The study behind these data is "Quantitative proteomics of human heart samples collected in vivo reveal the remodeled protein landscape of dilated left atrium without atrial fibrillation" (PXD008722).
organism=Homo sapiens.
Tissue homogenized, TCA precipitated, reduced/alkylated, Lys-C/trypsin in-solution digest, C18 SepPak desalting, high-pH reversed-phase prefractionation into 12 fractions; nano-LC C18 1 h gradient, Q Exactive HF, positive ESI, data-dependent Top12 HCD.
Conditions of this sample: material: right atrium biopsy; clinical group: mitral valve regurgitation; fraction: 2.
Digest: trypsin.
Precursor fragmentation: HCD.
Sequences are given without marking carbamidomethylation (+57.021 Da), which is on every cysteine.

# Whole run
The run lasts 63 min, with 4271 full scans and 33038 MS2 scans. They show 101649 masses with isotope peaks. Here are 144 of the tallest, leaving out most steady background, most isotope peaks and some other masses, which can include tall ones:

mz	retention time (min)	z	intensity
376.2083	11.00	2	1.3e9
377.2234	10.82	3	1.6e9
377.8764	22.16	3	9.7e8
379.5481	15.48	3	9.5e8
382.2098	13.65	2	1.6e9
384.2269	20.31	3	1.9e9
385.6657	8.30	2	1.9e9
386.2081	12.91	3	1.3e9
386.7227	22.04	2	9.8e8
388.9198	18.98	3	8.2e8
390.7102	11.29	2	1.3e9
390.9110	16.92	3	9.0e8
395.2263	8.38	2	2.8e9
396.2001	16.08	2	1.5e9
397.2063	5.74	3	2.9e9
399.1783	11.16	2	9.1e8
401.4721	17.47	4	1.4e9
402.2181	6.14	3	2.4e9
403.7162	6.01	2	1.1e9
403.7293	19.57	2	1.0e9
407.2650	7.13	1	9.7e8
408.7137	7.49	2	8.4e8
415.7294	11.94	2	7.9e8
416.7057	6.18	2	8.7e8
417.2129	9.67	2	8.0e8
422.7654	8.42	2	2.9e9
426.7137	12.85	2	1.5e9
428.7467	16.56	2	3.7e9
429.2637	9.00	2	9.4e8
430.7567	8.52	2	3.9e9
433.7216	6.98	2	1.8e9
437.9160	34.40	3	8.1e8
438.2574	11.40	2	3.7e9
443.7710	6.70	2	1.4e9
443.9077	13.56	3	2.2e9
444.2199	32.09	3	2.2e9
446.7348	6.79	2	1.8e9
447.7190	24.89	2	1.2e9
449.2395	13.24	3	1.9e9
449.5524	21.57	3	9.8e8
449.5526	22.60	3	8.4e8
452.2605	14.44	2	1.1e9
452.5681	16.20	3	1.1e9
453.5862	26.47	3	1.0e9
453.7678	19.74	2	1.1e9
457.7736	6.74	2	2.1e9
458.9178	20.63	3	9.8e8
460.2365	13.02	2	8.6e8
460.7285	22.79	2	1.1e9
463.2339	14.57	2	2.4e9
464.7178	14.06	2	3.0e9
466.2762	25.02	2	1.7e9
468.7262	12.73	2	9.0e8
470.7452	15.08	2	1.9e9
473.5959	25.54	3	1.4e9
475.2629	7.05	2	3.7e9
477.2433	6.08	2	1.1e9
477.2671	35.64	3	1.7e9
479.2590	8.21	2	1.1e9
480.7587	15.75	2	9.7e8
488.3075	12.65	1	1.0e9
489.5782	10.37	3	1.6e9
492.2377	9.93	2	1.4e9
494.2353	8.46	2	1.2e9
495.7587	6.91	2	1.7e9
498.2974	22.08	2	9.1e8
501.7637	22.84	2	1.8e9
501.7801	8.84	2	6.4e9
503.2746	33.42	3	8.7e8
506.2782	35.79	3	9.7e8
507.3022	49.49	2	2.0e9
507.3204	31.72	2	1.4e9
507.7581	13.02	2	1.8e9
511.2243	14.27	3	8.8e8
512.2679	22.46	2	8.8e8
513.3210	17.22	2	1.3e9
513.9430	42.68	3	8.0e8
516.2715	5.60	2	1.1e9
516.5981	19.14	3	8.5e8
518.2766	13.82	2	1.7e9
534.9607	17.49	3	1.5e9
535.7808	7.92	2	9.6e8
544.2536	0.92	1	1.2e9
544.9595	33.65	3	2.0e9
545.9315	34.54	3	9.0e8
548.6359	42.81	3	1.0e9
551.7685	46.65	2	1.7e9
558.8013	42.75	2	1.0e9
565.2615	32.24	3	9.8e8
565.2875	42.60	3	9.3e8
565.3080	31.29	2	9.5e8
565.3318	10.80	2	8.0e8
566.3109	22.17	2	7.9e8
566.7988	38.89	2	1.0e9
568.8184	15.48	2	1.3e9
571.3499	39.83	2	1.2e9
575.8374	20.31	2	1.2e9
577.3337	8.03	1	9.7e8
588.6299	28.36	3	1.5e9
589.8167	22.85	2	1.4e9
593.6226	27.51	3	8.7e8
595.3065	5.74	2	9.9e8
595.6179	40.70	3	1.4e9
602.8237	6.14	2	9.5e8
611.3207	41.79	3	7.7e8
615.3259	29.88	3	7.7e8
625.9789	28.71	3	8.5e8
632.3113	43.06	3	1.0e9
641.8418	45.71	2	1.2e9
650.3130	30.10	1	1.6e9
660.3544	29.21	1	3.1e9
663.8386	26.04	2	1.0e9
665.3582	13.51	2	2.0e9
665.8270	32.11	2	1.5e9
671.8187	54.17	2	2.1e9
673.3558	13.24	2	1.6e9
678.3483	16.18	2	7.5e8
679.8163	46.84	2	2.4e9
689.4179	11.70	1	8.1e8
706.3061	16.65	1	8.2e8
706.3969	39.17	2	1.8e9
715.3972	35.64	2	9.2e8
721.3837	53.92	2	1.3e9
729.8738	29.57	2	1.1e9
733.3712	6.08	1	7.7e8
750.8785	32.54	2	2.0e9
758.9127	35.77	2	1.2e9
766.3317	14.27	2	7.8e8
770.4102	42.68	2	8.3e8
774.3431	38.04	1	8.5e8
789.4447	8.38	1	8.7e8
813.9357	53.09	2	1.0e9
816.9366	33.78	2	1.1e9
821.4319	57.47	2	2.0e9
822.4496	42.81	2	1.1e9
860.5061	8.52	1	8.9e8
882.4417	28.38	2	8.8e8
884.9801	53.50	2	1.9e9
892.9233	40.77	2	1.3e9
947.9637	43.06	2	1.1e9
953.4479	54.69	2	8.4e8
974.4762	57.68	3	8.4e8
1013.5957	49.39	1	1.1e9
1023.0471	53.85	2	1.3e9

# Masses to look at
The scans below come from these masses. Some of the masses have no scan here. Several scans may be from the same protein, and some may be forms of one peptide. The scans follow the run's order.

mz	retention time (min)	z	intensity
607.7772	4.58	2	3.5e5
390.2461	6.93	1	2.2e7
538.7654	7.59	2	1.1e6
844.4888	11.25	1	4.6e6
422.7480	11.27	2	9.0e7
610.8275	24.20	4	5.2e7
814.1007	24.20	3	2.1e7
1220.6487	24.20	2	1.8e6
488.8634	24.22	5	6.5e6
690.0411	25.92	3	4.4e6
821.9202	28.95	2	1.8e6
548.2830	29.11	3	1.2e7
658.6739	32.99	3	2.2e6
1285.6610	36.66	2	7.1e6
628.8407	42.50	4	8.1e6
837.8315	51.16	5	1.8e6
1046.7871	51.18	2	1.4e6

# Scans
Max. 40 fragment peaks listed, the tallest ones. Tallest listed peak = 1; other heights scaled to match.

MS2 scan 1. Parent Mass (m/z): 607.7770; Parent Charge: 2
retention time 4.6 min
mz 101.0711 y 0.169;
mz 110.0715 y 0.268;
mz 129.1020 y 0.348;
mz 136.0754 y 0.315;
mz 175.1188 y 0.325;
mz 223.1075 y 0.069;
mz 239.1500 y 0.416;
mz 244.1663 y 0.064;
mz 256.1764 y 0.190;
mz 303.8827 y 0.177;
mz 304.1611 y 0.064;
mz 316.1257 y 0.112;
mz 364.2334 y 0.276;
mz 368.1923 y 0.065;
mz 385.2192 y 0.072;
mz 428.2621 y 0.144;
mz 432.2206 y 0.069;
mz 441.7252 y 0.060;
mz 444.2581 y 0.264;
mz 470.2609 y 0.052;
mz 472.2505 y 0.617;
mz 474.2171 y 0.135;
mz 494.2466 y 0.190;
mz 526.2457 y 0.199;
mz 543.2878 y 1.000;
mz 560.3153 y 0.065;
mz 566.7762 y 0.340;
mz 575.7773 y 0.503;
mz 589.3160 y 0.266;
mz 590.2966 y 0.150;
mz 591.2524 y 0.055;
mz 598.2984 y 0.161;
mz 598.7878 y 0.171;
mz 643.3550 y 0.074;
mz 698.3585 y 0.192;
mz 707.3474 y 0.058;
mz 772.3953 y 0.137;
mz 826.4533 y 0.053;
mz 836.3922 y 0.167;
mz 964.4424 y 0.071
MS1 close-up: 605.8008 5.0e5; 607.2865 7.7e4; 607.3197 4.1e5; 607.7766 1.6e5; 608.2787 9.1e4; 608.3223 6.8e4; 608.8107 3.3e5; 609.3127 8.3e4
Peak labels: 101.0711: imm. Q, 136.0754: imm. Y, 175.1188: y(1), 223.1075: a(2), 304.1611: y(2), 432.2206: y(3), 474.2171: y(7)-NH3++, 494.2466: y(8)-CH4SO++, 526.2457: y(8)++, 543.2878: y(4)-NH3, 560.3153: y(4), 575.7773: prec-CH4SO++, 643.3550: y(5)-CH4SO, 707.3474: y(5), 772.3953: y(6)-CH4SO, 836.3922: y(6), 964.4424: y(7)
Sequence: YSQEM[Oxidation]KQER
Conf.: secure

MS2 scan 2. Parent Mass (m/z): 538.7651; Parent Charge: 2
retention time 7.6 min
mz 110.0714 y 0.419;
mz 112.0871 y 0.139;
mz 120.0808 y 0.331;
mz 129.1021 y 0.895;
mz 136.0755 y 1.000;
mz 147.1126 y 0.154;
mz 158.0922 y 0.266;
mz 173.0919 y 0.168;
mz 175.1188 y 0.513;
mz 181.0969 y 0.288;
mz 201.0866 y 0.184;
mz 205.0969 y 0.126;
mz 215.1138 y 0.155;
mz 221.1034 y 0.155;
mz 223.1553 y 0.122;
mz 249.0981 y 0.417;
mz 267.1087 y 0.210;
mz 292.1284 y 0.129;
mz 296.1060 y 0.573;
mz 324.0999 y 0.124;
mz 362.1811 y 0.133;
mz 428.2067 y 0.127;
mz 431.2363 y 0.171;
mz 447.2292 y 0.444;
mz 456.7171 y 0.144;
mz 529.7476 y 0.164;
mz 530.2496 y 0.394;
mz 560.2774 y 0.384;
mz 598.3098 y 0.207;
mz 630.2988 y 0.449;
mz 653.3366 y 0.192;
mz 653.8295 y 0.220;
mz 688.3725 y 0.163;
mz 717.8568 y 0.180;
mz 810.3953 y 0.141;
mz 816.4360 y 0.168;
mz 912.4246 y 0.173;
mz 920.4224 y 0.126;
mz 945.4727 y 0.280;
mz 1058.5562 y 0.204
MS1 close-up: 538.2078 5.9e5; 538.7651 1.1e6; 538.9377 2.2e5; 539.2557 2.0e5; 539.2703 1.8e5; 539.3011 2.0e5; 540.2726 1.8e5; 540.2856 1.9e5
Peak labels: 112.0871: imm. R-NH3, 120.0808: imm. F, 158.0922: y(1)-NH3, 175.1188: y(1), 205.0969: b(2), 428.2067: y(8)-NH3++, 447.2292: y(4), 456.7171: y(9)-NH3++, 530.2496: prec-NH3++, 630.2988: b(6), 912.4246: y(9)-NH3
Sequence: FGGPRDQGSR
Conf.: favoured

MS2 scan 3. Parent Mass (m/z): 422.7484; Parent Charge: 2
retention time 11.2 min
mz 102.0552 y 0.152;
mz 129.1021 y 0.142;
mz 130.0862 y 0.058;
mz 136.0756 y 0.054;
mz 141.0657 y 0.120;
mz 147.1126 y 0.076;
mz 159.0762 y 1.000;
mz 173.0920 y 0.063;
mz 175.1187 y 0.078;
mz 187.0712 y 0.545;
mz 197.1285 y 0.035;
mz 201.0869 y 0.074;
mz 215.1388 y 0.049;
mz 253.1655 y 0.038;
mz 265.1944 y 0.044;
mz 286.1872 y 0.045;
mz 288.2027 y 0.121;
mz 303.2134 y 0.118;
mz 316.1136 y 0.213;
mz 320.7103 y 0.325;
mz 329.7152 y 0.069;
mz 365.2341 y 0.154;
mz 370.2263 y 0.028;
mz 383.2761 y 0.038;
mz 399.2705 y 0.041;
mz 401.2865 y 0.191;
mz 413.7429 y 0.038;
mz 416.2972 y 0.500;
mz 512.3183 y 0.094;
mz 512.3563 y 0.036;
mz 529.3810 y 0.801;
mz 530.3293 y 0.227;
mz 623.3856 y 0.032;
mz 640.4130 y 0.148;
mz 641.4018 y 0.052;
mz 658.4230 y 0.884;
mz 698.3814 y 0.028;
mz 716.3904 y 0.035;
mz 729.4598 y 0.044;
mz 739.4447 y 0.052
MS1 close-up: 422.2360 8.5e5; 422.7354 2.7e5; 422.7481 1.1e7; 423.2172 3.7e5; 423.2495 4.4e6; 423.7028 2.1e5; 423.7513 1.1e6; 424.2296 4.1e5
Peak labels: 102.0552: imm. E, 129.1021: y(1)-H2O, 130.0862: y(1)-NH3, 147.1126: y(1), 159.0762: a(2), 173.0920: AE-CO internal, 187.0712: b(2), 201.0869: AE internal, 265.1944: y(4)++, 286.1872: y(2)-NH3, 303.2134: y(2), 316.1136: b(3), 320.7103: y(5)-H2O++, 329.7152: y(5)++, 365.2341: y(6)++, 383.2761: ILR internal, 399.2705: y(3)-NH3, 413.7429: prec-H2O++, 416.2972: y(3), 512.3183: EILR internal, 512.3563: y(4)-NH3, 529.3810: y(4), 640.4130: y(5)-H2O, 641.4018: y(5)-NH3, 658.4230: y(5), 698.3814: b(6), 729.4598: y(6)
Sequence: DAEILRK
Conf.: secure

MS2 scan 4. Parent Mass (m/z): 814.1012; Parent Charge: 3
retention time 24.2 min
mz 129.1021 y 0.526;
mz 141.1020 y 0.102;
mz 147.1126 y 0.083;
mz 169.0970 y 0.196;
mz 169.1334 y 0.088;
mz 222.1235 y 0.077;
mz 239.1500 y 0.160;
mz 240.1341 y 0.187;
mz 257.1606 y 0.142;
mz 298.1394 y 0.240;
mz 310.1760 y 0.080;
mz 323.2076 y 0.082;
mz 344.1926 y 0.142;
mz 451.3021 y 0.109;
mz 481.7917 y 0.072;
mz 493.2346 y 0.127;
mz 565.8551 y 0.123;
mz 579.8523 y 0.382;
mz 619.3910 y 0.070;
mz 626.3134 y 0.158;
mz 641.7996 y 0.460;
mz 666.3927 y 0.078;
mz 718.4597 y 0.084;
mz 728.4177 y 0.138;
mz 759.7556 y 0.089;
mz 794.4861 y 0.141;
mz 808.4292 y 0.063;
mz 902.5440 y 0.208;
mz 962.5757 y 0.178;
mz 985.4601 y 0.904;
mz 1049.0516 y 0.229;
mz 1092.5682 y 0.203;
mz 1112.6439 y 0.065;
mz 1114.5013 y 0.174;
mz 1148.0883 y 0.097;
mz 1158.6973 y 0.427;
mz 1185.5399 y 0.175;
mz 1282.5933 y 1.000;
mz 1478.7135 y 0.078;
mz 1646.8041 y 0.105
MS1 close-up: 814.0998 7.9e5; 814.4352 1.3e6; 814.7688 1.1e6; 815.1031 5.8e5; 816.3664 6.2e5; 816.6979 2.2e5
Peak labels: 129.1021: y(1)-H2O, 141.1020: PA-CO internal, 147.1126: y(1), 169.0970: PA internal, 239.1500: b(2)-H2O, 240.1341: b(2)-NH3, 257.1606: b(2), 298.1394: PAE internal, 310.1760: y(2), 323.2076: PPK internal, 344.1926: b(3), 451.3021: PPKK internal, 481.7917: b(9)++, 493.2346: y(8)++, 579.8523: b(11)++, 619.3910: PPKKPA internal, 626.3134: y(5), 641.7996: y(11)++, 666.3927: b(6), 728.4177: b(14)++, 794.4861: b(7), 808.4292: prec-NH3+++, 962.5757: b(9), 985.4601: y(8), 1049.0516: y(19)++, 1092.5682: y(20)++, 1114.5013: y(9), 1148.0883: y(21)-NH3++, 1158.6973: b(11), 1185.5399: y(10), 1282.5933: y(11), 1478.7135: y(13), 1646.8041: y(15)
Sequence: KQSPPKKPAPVPAEPFDNTTYK
Conf.: secure

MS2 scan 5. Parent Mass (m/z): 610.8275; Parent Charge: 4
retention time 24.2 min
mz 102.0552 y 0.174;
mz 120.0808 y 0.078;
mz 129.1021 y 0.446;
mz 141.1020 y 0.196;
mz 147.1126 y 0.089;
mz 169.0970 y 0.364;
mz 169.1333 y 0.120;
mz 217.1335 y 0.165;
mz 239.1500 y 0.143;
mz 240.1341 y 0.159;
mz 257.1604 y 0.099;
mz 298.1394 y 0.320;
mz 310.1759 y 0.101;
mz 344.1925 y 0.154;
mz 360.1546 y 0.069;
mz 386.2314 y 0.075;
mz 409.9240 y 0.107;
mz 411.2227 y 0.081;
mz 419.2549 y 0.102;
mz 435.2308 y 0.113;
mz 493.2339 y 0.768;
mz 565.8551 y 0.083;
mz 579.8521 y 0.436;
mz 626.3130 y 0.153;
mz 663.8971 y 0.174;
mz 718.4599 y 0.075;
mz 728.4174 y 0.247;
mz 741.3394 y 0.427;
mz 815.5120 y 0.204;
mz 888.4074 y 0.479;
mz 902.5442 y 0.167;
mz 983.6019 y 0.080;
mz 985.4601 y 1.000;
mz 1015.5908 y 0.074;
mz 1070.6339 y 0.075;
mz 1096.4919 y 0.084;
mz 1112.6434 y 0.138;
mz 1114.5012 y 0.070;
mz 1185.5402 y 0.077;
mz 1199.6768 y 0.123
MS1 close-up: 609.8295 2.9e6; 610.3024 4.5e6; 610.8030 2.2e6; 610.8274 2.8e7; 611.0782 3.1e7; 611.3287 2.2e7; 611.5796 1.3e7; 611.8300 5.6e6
Same neutral mass as scan 4, in a different charge state and at about the same time. Shared peaks include that scan's b(14)++, y(1), y(2), y(5), y(8), y(8)++, y(9) and y(10).
Peak labels: 102.0552: imm. E, 120.0808: b(2)-H2O++, 129.1021: y(1)-H2O, 141.1020: PA-CO internal, 147.1126: y(1), 169.0970: PA internal, 239.1500: b(2)-H2O, 240.1341: b(2)-NH3, 257.1604: b(2), 298.1394: PAE internal, 310.1759: y(2), 344.1925: b(3), 360.1546: PFD internal, 411.2227: y(3), 419.2549: b(12)+++, 493.2339: y(8)++, 579.8521: b(11)++, 626.3130: y(5), 663.8971: b(13)++, 728.4174: b(14)++, 741.3394: y(6), 888.4074: y(7), 985.4601: y(8), 1096.4919: y(9)-H2O, 1114.5012: y(9), 1185.5402: y(10)
Sequence: KQSPPKKPAPVPAEPFDNTTYK
Conf.: secure

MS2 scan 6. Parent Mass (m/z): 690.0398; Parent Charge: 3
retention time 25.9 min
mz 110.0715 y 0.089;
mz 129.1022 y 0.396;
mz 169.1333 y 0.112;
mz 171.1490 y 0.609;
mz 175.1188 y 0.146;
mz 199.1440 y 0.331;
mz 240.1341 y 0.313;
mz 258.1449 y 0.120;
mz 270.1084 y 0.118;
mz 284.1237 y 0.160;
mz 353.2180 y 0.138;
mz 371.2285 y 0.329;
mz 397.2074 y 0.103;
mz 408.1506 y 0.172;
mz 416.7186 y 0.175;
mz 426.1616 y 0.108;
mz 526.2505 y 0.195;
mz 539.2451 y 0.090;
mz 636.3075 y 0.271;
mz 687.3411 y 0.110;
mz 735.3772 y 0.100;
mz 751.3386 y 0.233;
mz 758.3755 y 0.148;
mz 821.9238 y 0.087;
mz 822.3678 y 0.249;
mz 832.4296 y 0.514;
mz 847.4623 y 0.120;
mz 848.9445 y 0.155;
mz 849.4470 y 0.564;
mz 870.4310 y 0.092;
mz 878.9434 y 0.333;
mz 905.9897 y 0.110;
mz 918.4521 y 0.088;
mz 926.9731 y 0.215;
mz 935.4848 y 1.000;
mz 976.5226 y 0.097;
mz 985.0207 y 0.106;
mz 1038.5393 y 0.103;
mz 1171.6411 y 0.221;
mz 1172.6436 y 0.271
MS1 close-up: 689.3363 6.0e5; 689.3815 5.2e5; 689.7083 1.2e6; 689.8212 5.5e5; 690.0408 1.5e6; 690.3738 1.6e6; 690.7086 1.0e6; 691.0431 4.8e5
Peak labels: 171.1490: a(2), 175.1188: y(1), 199.1440: b(2), 397.2074: PVAE internal, 416.7186: y(7)++, 636.3075: y(5), 735.3772: y(6), 821.9238: y(15)++, 832.4296: y(7), 870.4310: y(16)-NH3++, 878.9434: y(16)++, 926.9731: y(17)-NH3++, 935.4848: y(17)++, 985.0207: y(18)++
Sequence: VVLNSRPGKNGNPVAENFR
Conf.: probable

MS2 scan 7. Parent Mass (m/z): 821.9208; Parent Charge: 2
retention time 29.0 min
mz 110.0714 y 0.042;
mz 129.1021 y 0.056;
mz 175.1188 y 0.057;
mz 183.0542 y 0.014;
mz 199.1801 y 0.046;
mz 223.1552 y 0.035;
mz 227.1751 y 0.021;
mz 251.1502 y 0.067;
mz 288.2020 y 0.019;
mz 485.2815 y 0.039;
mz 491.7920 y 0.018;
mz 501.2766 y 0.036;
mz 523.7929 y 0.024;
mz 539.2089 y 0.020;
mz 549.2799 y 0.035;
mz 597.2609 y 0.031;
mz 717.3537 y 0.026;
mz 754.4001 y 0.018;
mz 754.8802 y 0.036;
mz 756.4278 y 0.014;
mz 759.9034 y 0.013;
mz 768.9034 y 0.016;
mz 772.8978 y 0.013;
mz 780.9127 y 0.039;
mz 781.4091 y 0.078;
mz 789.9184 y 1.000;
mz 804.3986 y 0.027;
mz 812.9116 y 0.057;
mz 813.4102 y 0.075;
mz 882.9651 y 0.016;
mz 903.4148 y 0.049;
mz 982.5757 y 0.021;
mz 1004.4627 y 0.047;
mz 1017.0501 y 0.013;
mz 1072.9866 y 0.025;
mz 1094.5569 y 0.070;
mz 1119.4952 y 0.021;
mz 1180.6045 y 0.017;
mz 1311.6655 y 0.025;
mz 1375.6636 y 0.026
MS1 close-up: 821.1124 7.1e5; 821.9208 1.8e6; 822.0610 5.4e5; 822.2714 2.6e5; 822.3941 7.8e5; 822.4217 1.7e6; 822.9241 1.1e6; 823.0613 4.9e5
Peak labels: 110.0714: imm. H, 175.1188: y(1), 223.1552: a(2), 251.1502: b(2), 288.2020: y(2), 485.2815: y(4)-CH4SO, 491.7920: y(8)-CH4SO++, 523.7929: y(8)++, 549.2799: y(4), 597.2609: b(6), 789.9184: prec-CH4SO++, 812.9116: prec-H2O++, 813.4102: prec-NH3++, 982.5757: y(8)-CH4SO, 1094.5569: b(10), 1375.6636: y(12)-NH3
Sequence: HLSSGDLLRDNM[Oxidation]LR
Conf.: probable

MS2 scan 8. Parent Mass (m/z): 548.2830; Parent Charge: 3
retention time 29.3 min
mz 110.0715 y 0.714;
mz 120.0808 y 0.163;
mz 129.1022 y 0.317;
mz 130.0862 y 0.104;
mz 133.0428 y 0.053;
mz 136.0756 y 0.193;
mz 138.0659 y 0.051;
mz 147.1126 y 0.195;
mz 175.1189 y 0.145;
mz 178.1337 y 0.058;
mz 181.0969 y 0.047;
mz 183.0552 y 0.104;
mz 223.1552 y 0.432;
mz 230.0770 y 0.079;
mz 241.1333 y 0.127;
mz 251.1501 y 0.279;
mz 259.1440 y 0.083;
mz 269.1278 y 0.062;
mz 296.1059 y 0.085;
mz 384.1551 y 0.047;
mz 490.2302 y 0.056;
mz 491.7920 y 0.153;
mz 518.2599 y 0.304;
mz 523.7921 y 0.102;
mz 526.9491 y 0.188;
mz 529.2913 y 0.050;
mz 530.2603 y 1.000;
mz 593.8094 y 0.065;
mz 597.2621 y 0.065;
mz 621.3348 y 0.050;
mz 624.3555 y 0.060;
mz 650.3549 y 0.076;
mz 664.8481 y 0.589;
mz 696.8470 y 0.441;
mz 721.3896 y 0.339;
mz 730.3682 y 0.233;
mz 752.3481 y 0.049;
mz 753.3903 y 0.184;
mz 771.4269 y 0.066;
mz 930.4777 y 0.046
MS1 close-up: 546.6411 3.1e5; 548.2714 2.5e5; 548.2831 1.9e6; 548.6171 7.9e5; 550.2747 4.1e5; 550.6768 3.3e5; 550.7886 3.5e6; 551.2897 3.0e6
The same neutral mass as scan 7, at another charge and at about the same time. The peaks in common include that scan's b(2), b(6), y(1) and y(8)++.
Peak labels: 110.0715: imm. H, 175.1189: y(1), 223.1552: a(2), 251.1501: b(2), 491.7920: y(8)-CH4SO++, 523.7921: y(8)++, 526.9491: prec-CH4SO+++, 597.2621: b(6), 664.8481: y(12)-CH4SO++, 696.8470: y(12)++, 721.3896: y(13)-CH4SO++, 753.3903: y(13)++
Sequence: HLSSGDLLRDNM[Oxidation]LR
Conf.: probable

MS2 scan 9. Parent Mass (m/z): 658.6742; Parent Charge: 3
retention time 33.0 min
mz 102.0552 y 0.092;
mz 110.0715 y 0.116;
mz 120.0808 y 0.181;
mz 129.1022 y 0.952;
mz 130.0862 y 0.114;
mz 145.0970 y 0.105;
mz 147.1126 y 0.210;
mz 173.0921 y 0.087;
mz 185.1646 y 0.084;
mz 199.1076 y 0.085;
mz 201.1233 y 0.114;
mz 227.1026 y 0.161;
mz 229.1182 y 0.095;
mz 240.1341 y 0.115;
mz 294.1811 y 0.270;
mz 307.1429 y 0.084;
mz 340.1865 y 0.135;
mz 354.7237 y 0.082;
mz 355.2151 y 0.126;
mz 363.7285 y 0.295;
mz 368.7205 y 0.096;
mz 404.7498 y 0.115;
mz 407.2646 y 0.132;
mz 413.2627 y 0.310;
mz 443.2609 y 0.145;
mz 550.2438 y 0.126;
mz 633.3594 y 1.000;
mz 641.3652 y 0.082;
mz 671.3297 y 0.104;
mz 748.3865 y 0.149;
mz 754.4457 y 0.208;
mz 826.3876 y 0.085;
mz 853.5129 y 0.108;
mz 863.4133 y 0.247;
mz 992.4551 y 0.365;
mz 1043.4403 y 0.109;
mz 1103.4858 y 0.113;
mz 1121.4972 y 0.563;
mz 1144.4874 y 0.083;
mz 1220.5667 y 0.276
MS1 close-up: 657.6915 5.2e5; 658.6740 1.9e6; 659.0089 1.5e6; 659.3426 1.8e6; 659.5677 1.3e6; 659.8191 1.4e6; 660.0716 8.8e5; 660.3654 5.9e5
Peak labels: 102.0552: imm. E, 120.0808: imm. F, 129.1022: y(1)-H2O, 130.0862: y(1)-NH3, 147.1126: y(1), 199.1076: PT internal, 201.1233: VE-CO internal, 227.1026: PE internal, 229.1182: VE internal, 240.1341: b(2)-H2O, 294.1811: y(2), 340.1865: PEL internal, 368.7205: b(7)-H2O++, 407.2646: y(3), 443.2609: b(4), 633.3594: y(5), 641.3652: b(6), 671.3297: b(12)++, 748.3865: y(6), 754.4457: b(7), 853.5129: b(8), 863.4133: y(7), 992.4551: y(8), 1103.4858: y(9)-H2O, 1121.4972: y(9), 1220.5667: y(10)
Sequence: KEGKPTIVEEDDPELFK
Conf.: secure

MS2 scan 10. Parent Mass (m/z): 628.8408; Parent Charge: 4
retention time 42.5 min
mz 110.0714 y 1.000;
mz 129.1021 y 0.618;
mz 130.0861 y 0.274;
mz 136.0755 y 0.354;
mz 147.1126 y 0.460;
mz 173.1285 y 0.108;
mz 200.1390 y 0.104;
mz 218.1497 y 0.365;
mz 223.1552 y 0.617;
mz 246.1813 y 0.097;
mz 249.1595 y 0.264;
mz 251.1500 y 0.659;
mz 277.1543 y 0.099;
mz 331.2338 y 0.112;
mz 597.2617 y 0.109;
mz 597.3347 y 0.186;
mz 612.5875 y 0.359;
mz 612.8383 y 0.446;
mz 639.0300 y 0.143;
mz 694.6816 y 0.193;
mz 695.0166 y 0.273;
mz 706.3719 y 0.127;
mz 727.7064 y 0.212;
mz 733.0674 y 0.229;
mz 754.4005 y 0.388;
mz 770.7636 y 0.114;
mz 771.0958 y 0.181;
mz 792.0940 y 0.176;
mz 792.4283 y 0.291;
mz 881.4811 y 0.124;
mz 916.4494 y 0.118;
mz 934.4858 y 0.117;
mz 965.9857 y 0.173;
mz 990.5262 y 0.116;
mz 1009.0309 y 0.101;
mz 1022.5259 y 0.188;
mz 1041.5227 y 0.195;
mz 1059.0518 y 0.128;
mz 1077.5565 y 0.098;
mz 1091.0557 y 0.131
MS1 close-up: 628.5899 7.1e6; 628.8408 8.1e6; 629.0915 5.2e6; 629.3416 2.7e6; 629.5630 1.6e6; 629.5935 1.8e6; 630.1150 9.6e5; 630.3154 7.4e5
Peak labels: 110.0714: imm. H, 129.1021: y(1)-H2O, 130.0861: y(1)-NH3, 147.1126: y(1), 200.1390: y(2)-H2O, 218.1497: y(2), 223.1552: a(2), 251.1500: b(2), 331.2338: y(3), 597.2617: b(6), 612.5875: prec-CH4SO++++, 612.8383: prec-CH4SO++++ isotope, 639.0300: y(17)+++, 694.6816: b(19)+++, 695.0166: b(19)+++ isotope, 727.7064: b(20)+++, 754.4005: y(21)+++, 792.0940: y(22)+++, 792.4283: y(22)+++ isotope, 1041.5227: b(19)++, 1091.0557: b(20)++
Sequence: HLSSGDLLRDNM[Oxidation]LRGTEIGVLAK via the M+1 peak
Conf.: probable

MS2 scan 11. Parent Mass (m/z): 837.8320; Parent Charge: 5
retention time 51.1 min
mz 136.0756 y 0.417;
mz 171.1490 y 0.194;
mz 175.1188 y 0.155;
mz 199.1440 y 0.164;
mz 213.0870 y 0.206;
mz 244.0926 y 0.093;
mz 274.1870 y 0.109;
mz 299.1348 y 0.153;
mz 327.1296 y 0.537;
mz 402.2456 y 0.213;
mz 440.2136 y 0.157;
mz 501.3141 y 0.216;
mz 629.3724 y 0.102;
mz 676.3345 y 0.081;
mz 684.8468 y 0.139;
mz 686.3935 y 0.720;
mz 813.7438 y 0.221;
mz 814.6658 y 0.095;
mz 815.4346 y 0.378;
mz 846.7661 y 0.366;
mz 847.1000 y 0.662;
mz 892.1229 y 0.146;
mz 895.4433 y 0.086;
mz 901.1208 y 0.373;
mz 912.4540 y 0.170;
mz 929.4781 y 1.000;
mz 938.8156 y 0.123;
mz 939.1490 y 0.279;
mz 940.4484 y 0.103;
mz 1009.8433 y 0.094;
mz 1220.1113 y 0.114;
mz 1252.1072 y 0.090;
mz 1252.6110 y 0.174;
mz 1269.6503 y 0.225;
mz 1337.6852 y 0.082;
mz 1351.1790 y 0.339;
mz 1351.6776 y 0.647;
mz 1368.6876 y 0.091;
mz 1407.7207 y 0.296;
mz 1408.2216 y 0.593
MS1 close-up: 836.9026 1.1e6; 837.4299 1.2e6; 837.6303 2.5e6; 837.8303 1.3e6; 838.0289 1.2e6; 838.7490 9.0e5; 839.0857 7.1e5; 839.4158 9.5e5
Peak labels: 136.0756: imm. Y, 171.1490: a(2), 175.1188: y(1), 199.1440: b(2), 213.0870: PD internal, 244.0926: EN internal, 274.1870: y(2), 327.1296: PDN internal, 402.2456: y(3), 440.2136: LPDN internal, 501.3141: y(4), 629.3724: y(5), 676.3345: y(12)-NH3++, 684.8468: y(12)++, 686.3935: y(6), 813.7438: b(22)+++, 815.4346: y(7), 846.7661: b(23)+++, 847.1000: b(23)+++ isotope, 901.1208: b(24)+++, 912.4540: y(8)-NH3, 929.4781: y(8), 938.8156: b(25)+++, 939.1490: b(25)+++ isotope, 1220.1113: b(22)++, 1269.6503: b(23)++, 1351.1790: b(24)++, 1351.6776: b(24)++ isotope, 1368.6876: y(12), 1407.7207: b(25)++, 1408.2216: b(25)++ isotope
Sequence: VVLNSRPGKNGNPVAENFRMEEVYLPDNINEGQVQVR via the M+3 peak
Conf.: probable

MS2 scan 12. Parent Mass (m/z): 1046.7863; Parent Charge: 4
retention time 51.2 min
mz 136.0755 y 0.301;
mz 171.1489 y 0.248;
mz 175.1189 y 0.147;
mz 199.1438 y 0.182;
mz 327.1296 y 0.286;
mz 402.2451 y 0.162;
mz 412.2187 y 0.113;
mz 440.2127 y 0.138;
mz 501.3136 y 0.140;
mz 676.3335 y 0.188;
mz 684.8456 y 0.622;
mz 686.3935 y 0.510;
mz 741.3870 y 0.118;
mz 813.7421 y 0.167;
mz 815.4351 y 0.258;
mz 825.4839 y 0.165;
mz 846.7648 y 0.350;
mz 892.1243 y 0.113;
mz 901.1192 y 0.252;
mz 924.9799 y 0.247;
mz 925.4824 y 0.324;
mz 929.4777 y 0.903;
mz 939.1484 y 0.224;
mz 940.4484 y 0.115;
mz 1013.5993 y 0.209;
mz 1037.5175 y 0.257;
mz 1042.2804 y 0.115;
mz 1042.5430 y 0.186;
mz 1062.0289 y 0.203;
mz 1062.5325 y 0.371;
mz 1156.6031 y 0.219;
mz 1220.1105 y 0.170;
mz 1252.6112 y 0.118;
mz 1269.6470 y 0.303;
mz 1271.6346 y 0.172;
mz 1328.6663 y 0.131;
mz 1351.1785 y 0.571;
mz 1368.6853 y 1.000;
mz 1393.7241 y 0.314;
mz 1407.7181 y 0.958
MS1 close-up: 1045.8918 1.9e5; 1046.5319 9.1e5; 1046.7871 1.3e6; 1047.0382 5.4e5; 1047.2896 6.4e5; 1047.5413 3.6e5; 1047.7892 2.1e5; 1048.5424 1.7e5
Peak labels: 136.0755: imm. Y, 171.1489: a(2), 175.1189: y(1), 199.1438: b(2), 327.1296: PDN internal, 402.2451: y(3), 440.2127: LPDN internal, 501.3136: y(4), 676.3335: y(12)-NH3++, 684.8456: y(12)++, 686.3935: y(6), 741.3870: y(13)++, 813.7421: b(22)+++, 815.4351: y(7), 846.7648: b(23)+++, 901.1192: b(24)+++, 929.4777: y(8), 1156.6031: y(10), 1220.1105: b(22)++, 1269.6470: b(23)++, 1271.6346: y(11), 1328.6663: y(35)+++, 1351.1785: b(24)++, 1368.6853: y(12), 1407.7181: b(25)++
Sequence: VVLNSRPGKNGNPVAENFRMEEVYLPDNINEGQVQVR via the M+2 peak
Conf.: probable

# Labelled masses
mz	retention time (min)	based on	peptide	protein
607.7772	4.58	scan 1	YSQEM[Oxidation]KQER	TRIP10
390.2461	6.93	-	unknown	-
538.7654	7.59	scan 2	FGGPRDQGSR (uncertain)	FUS, if the peptide is right
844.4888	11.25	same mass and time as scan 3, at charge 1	DAEILRK	ANXA7
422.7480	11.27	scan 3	DAEILRK	ANXA7
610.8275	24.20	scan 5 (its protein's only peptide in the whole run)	KQSPPKKPAPVPAEPFDNTTYK	NDUFV3 (rests on one peptide)
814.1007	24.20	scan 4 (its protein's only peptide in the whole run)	KQSPPKKPAPVPAEPFDNTTYK	NDUFV3 (rests on one peptide)
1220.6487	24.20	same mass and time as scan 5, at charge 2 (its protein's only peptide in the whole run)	KQSPPKKPAPVPAEPFDNTTYK	NDUFV3 (rests on one peptide)
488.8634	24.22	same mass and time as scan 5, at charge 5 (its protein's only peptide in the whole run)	KQSPPKKPAPVPAEPFDNTTYK	NDUFV3 (rests on one peptide)
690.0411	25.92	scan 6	VVLNSRPGKNGNPVAENFR	PTGR2
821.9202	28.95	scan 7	HLSSGDLLRDNM[Oxidation]LR	AK3
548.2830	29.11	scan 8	HLSSGDLLRDNM[Oxidation]LR	AK3
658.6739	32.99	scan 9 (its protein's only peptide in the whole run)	KEGKPTIVEEDDPELFK	DNAJC8 (rests on one peptide)
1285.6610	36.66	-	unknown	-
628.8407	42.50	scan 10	HLSSGDLLRDNM[Oxidation]LRGTEIGVLAK via the M+1 peak	AK3
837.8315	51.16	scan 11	VVLNSRPGKNGNPVAENFRMEEVYLPDNINEGQVQVR via the M+3 peak	PTGR2
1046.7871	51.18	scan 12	VVLNSRPGKNGNPVAENFRMEEVYLPDNINEGQVQVR via the M+2 peak	PTGR2

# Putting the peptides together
- Scans 6, 11 and 12: 2 peptides of Prostaglandin reductase 2 (PTGR2, Q8N8N7). These scans cover residues 6-42 of its 351 residues.
- Scans 7, 8 and 10: 2 peptides of GTP:AMP phosphotransferase AK3, mitochondrial (AK3, Q9UIJ7). These scans cover residues 35-57 of its 227 residues.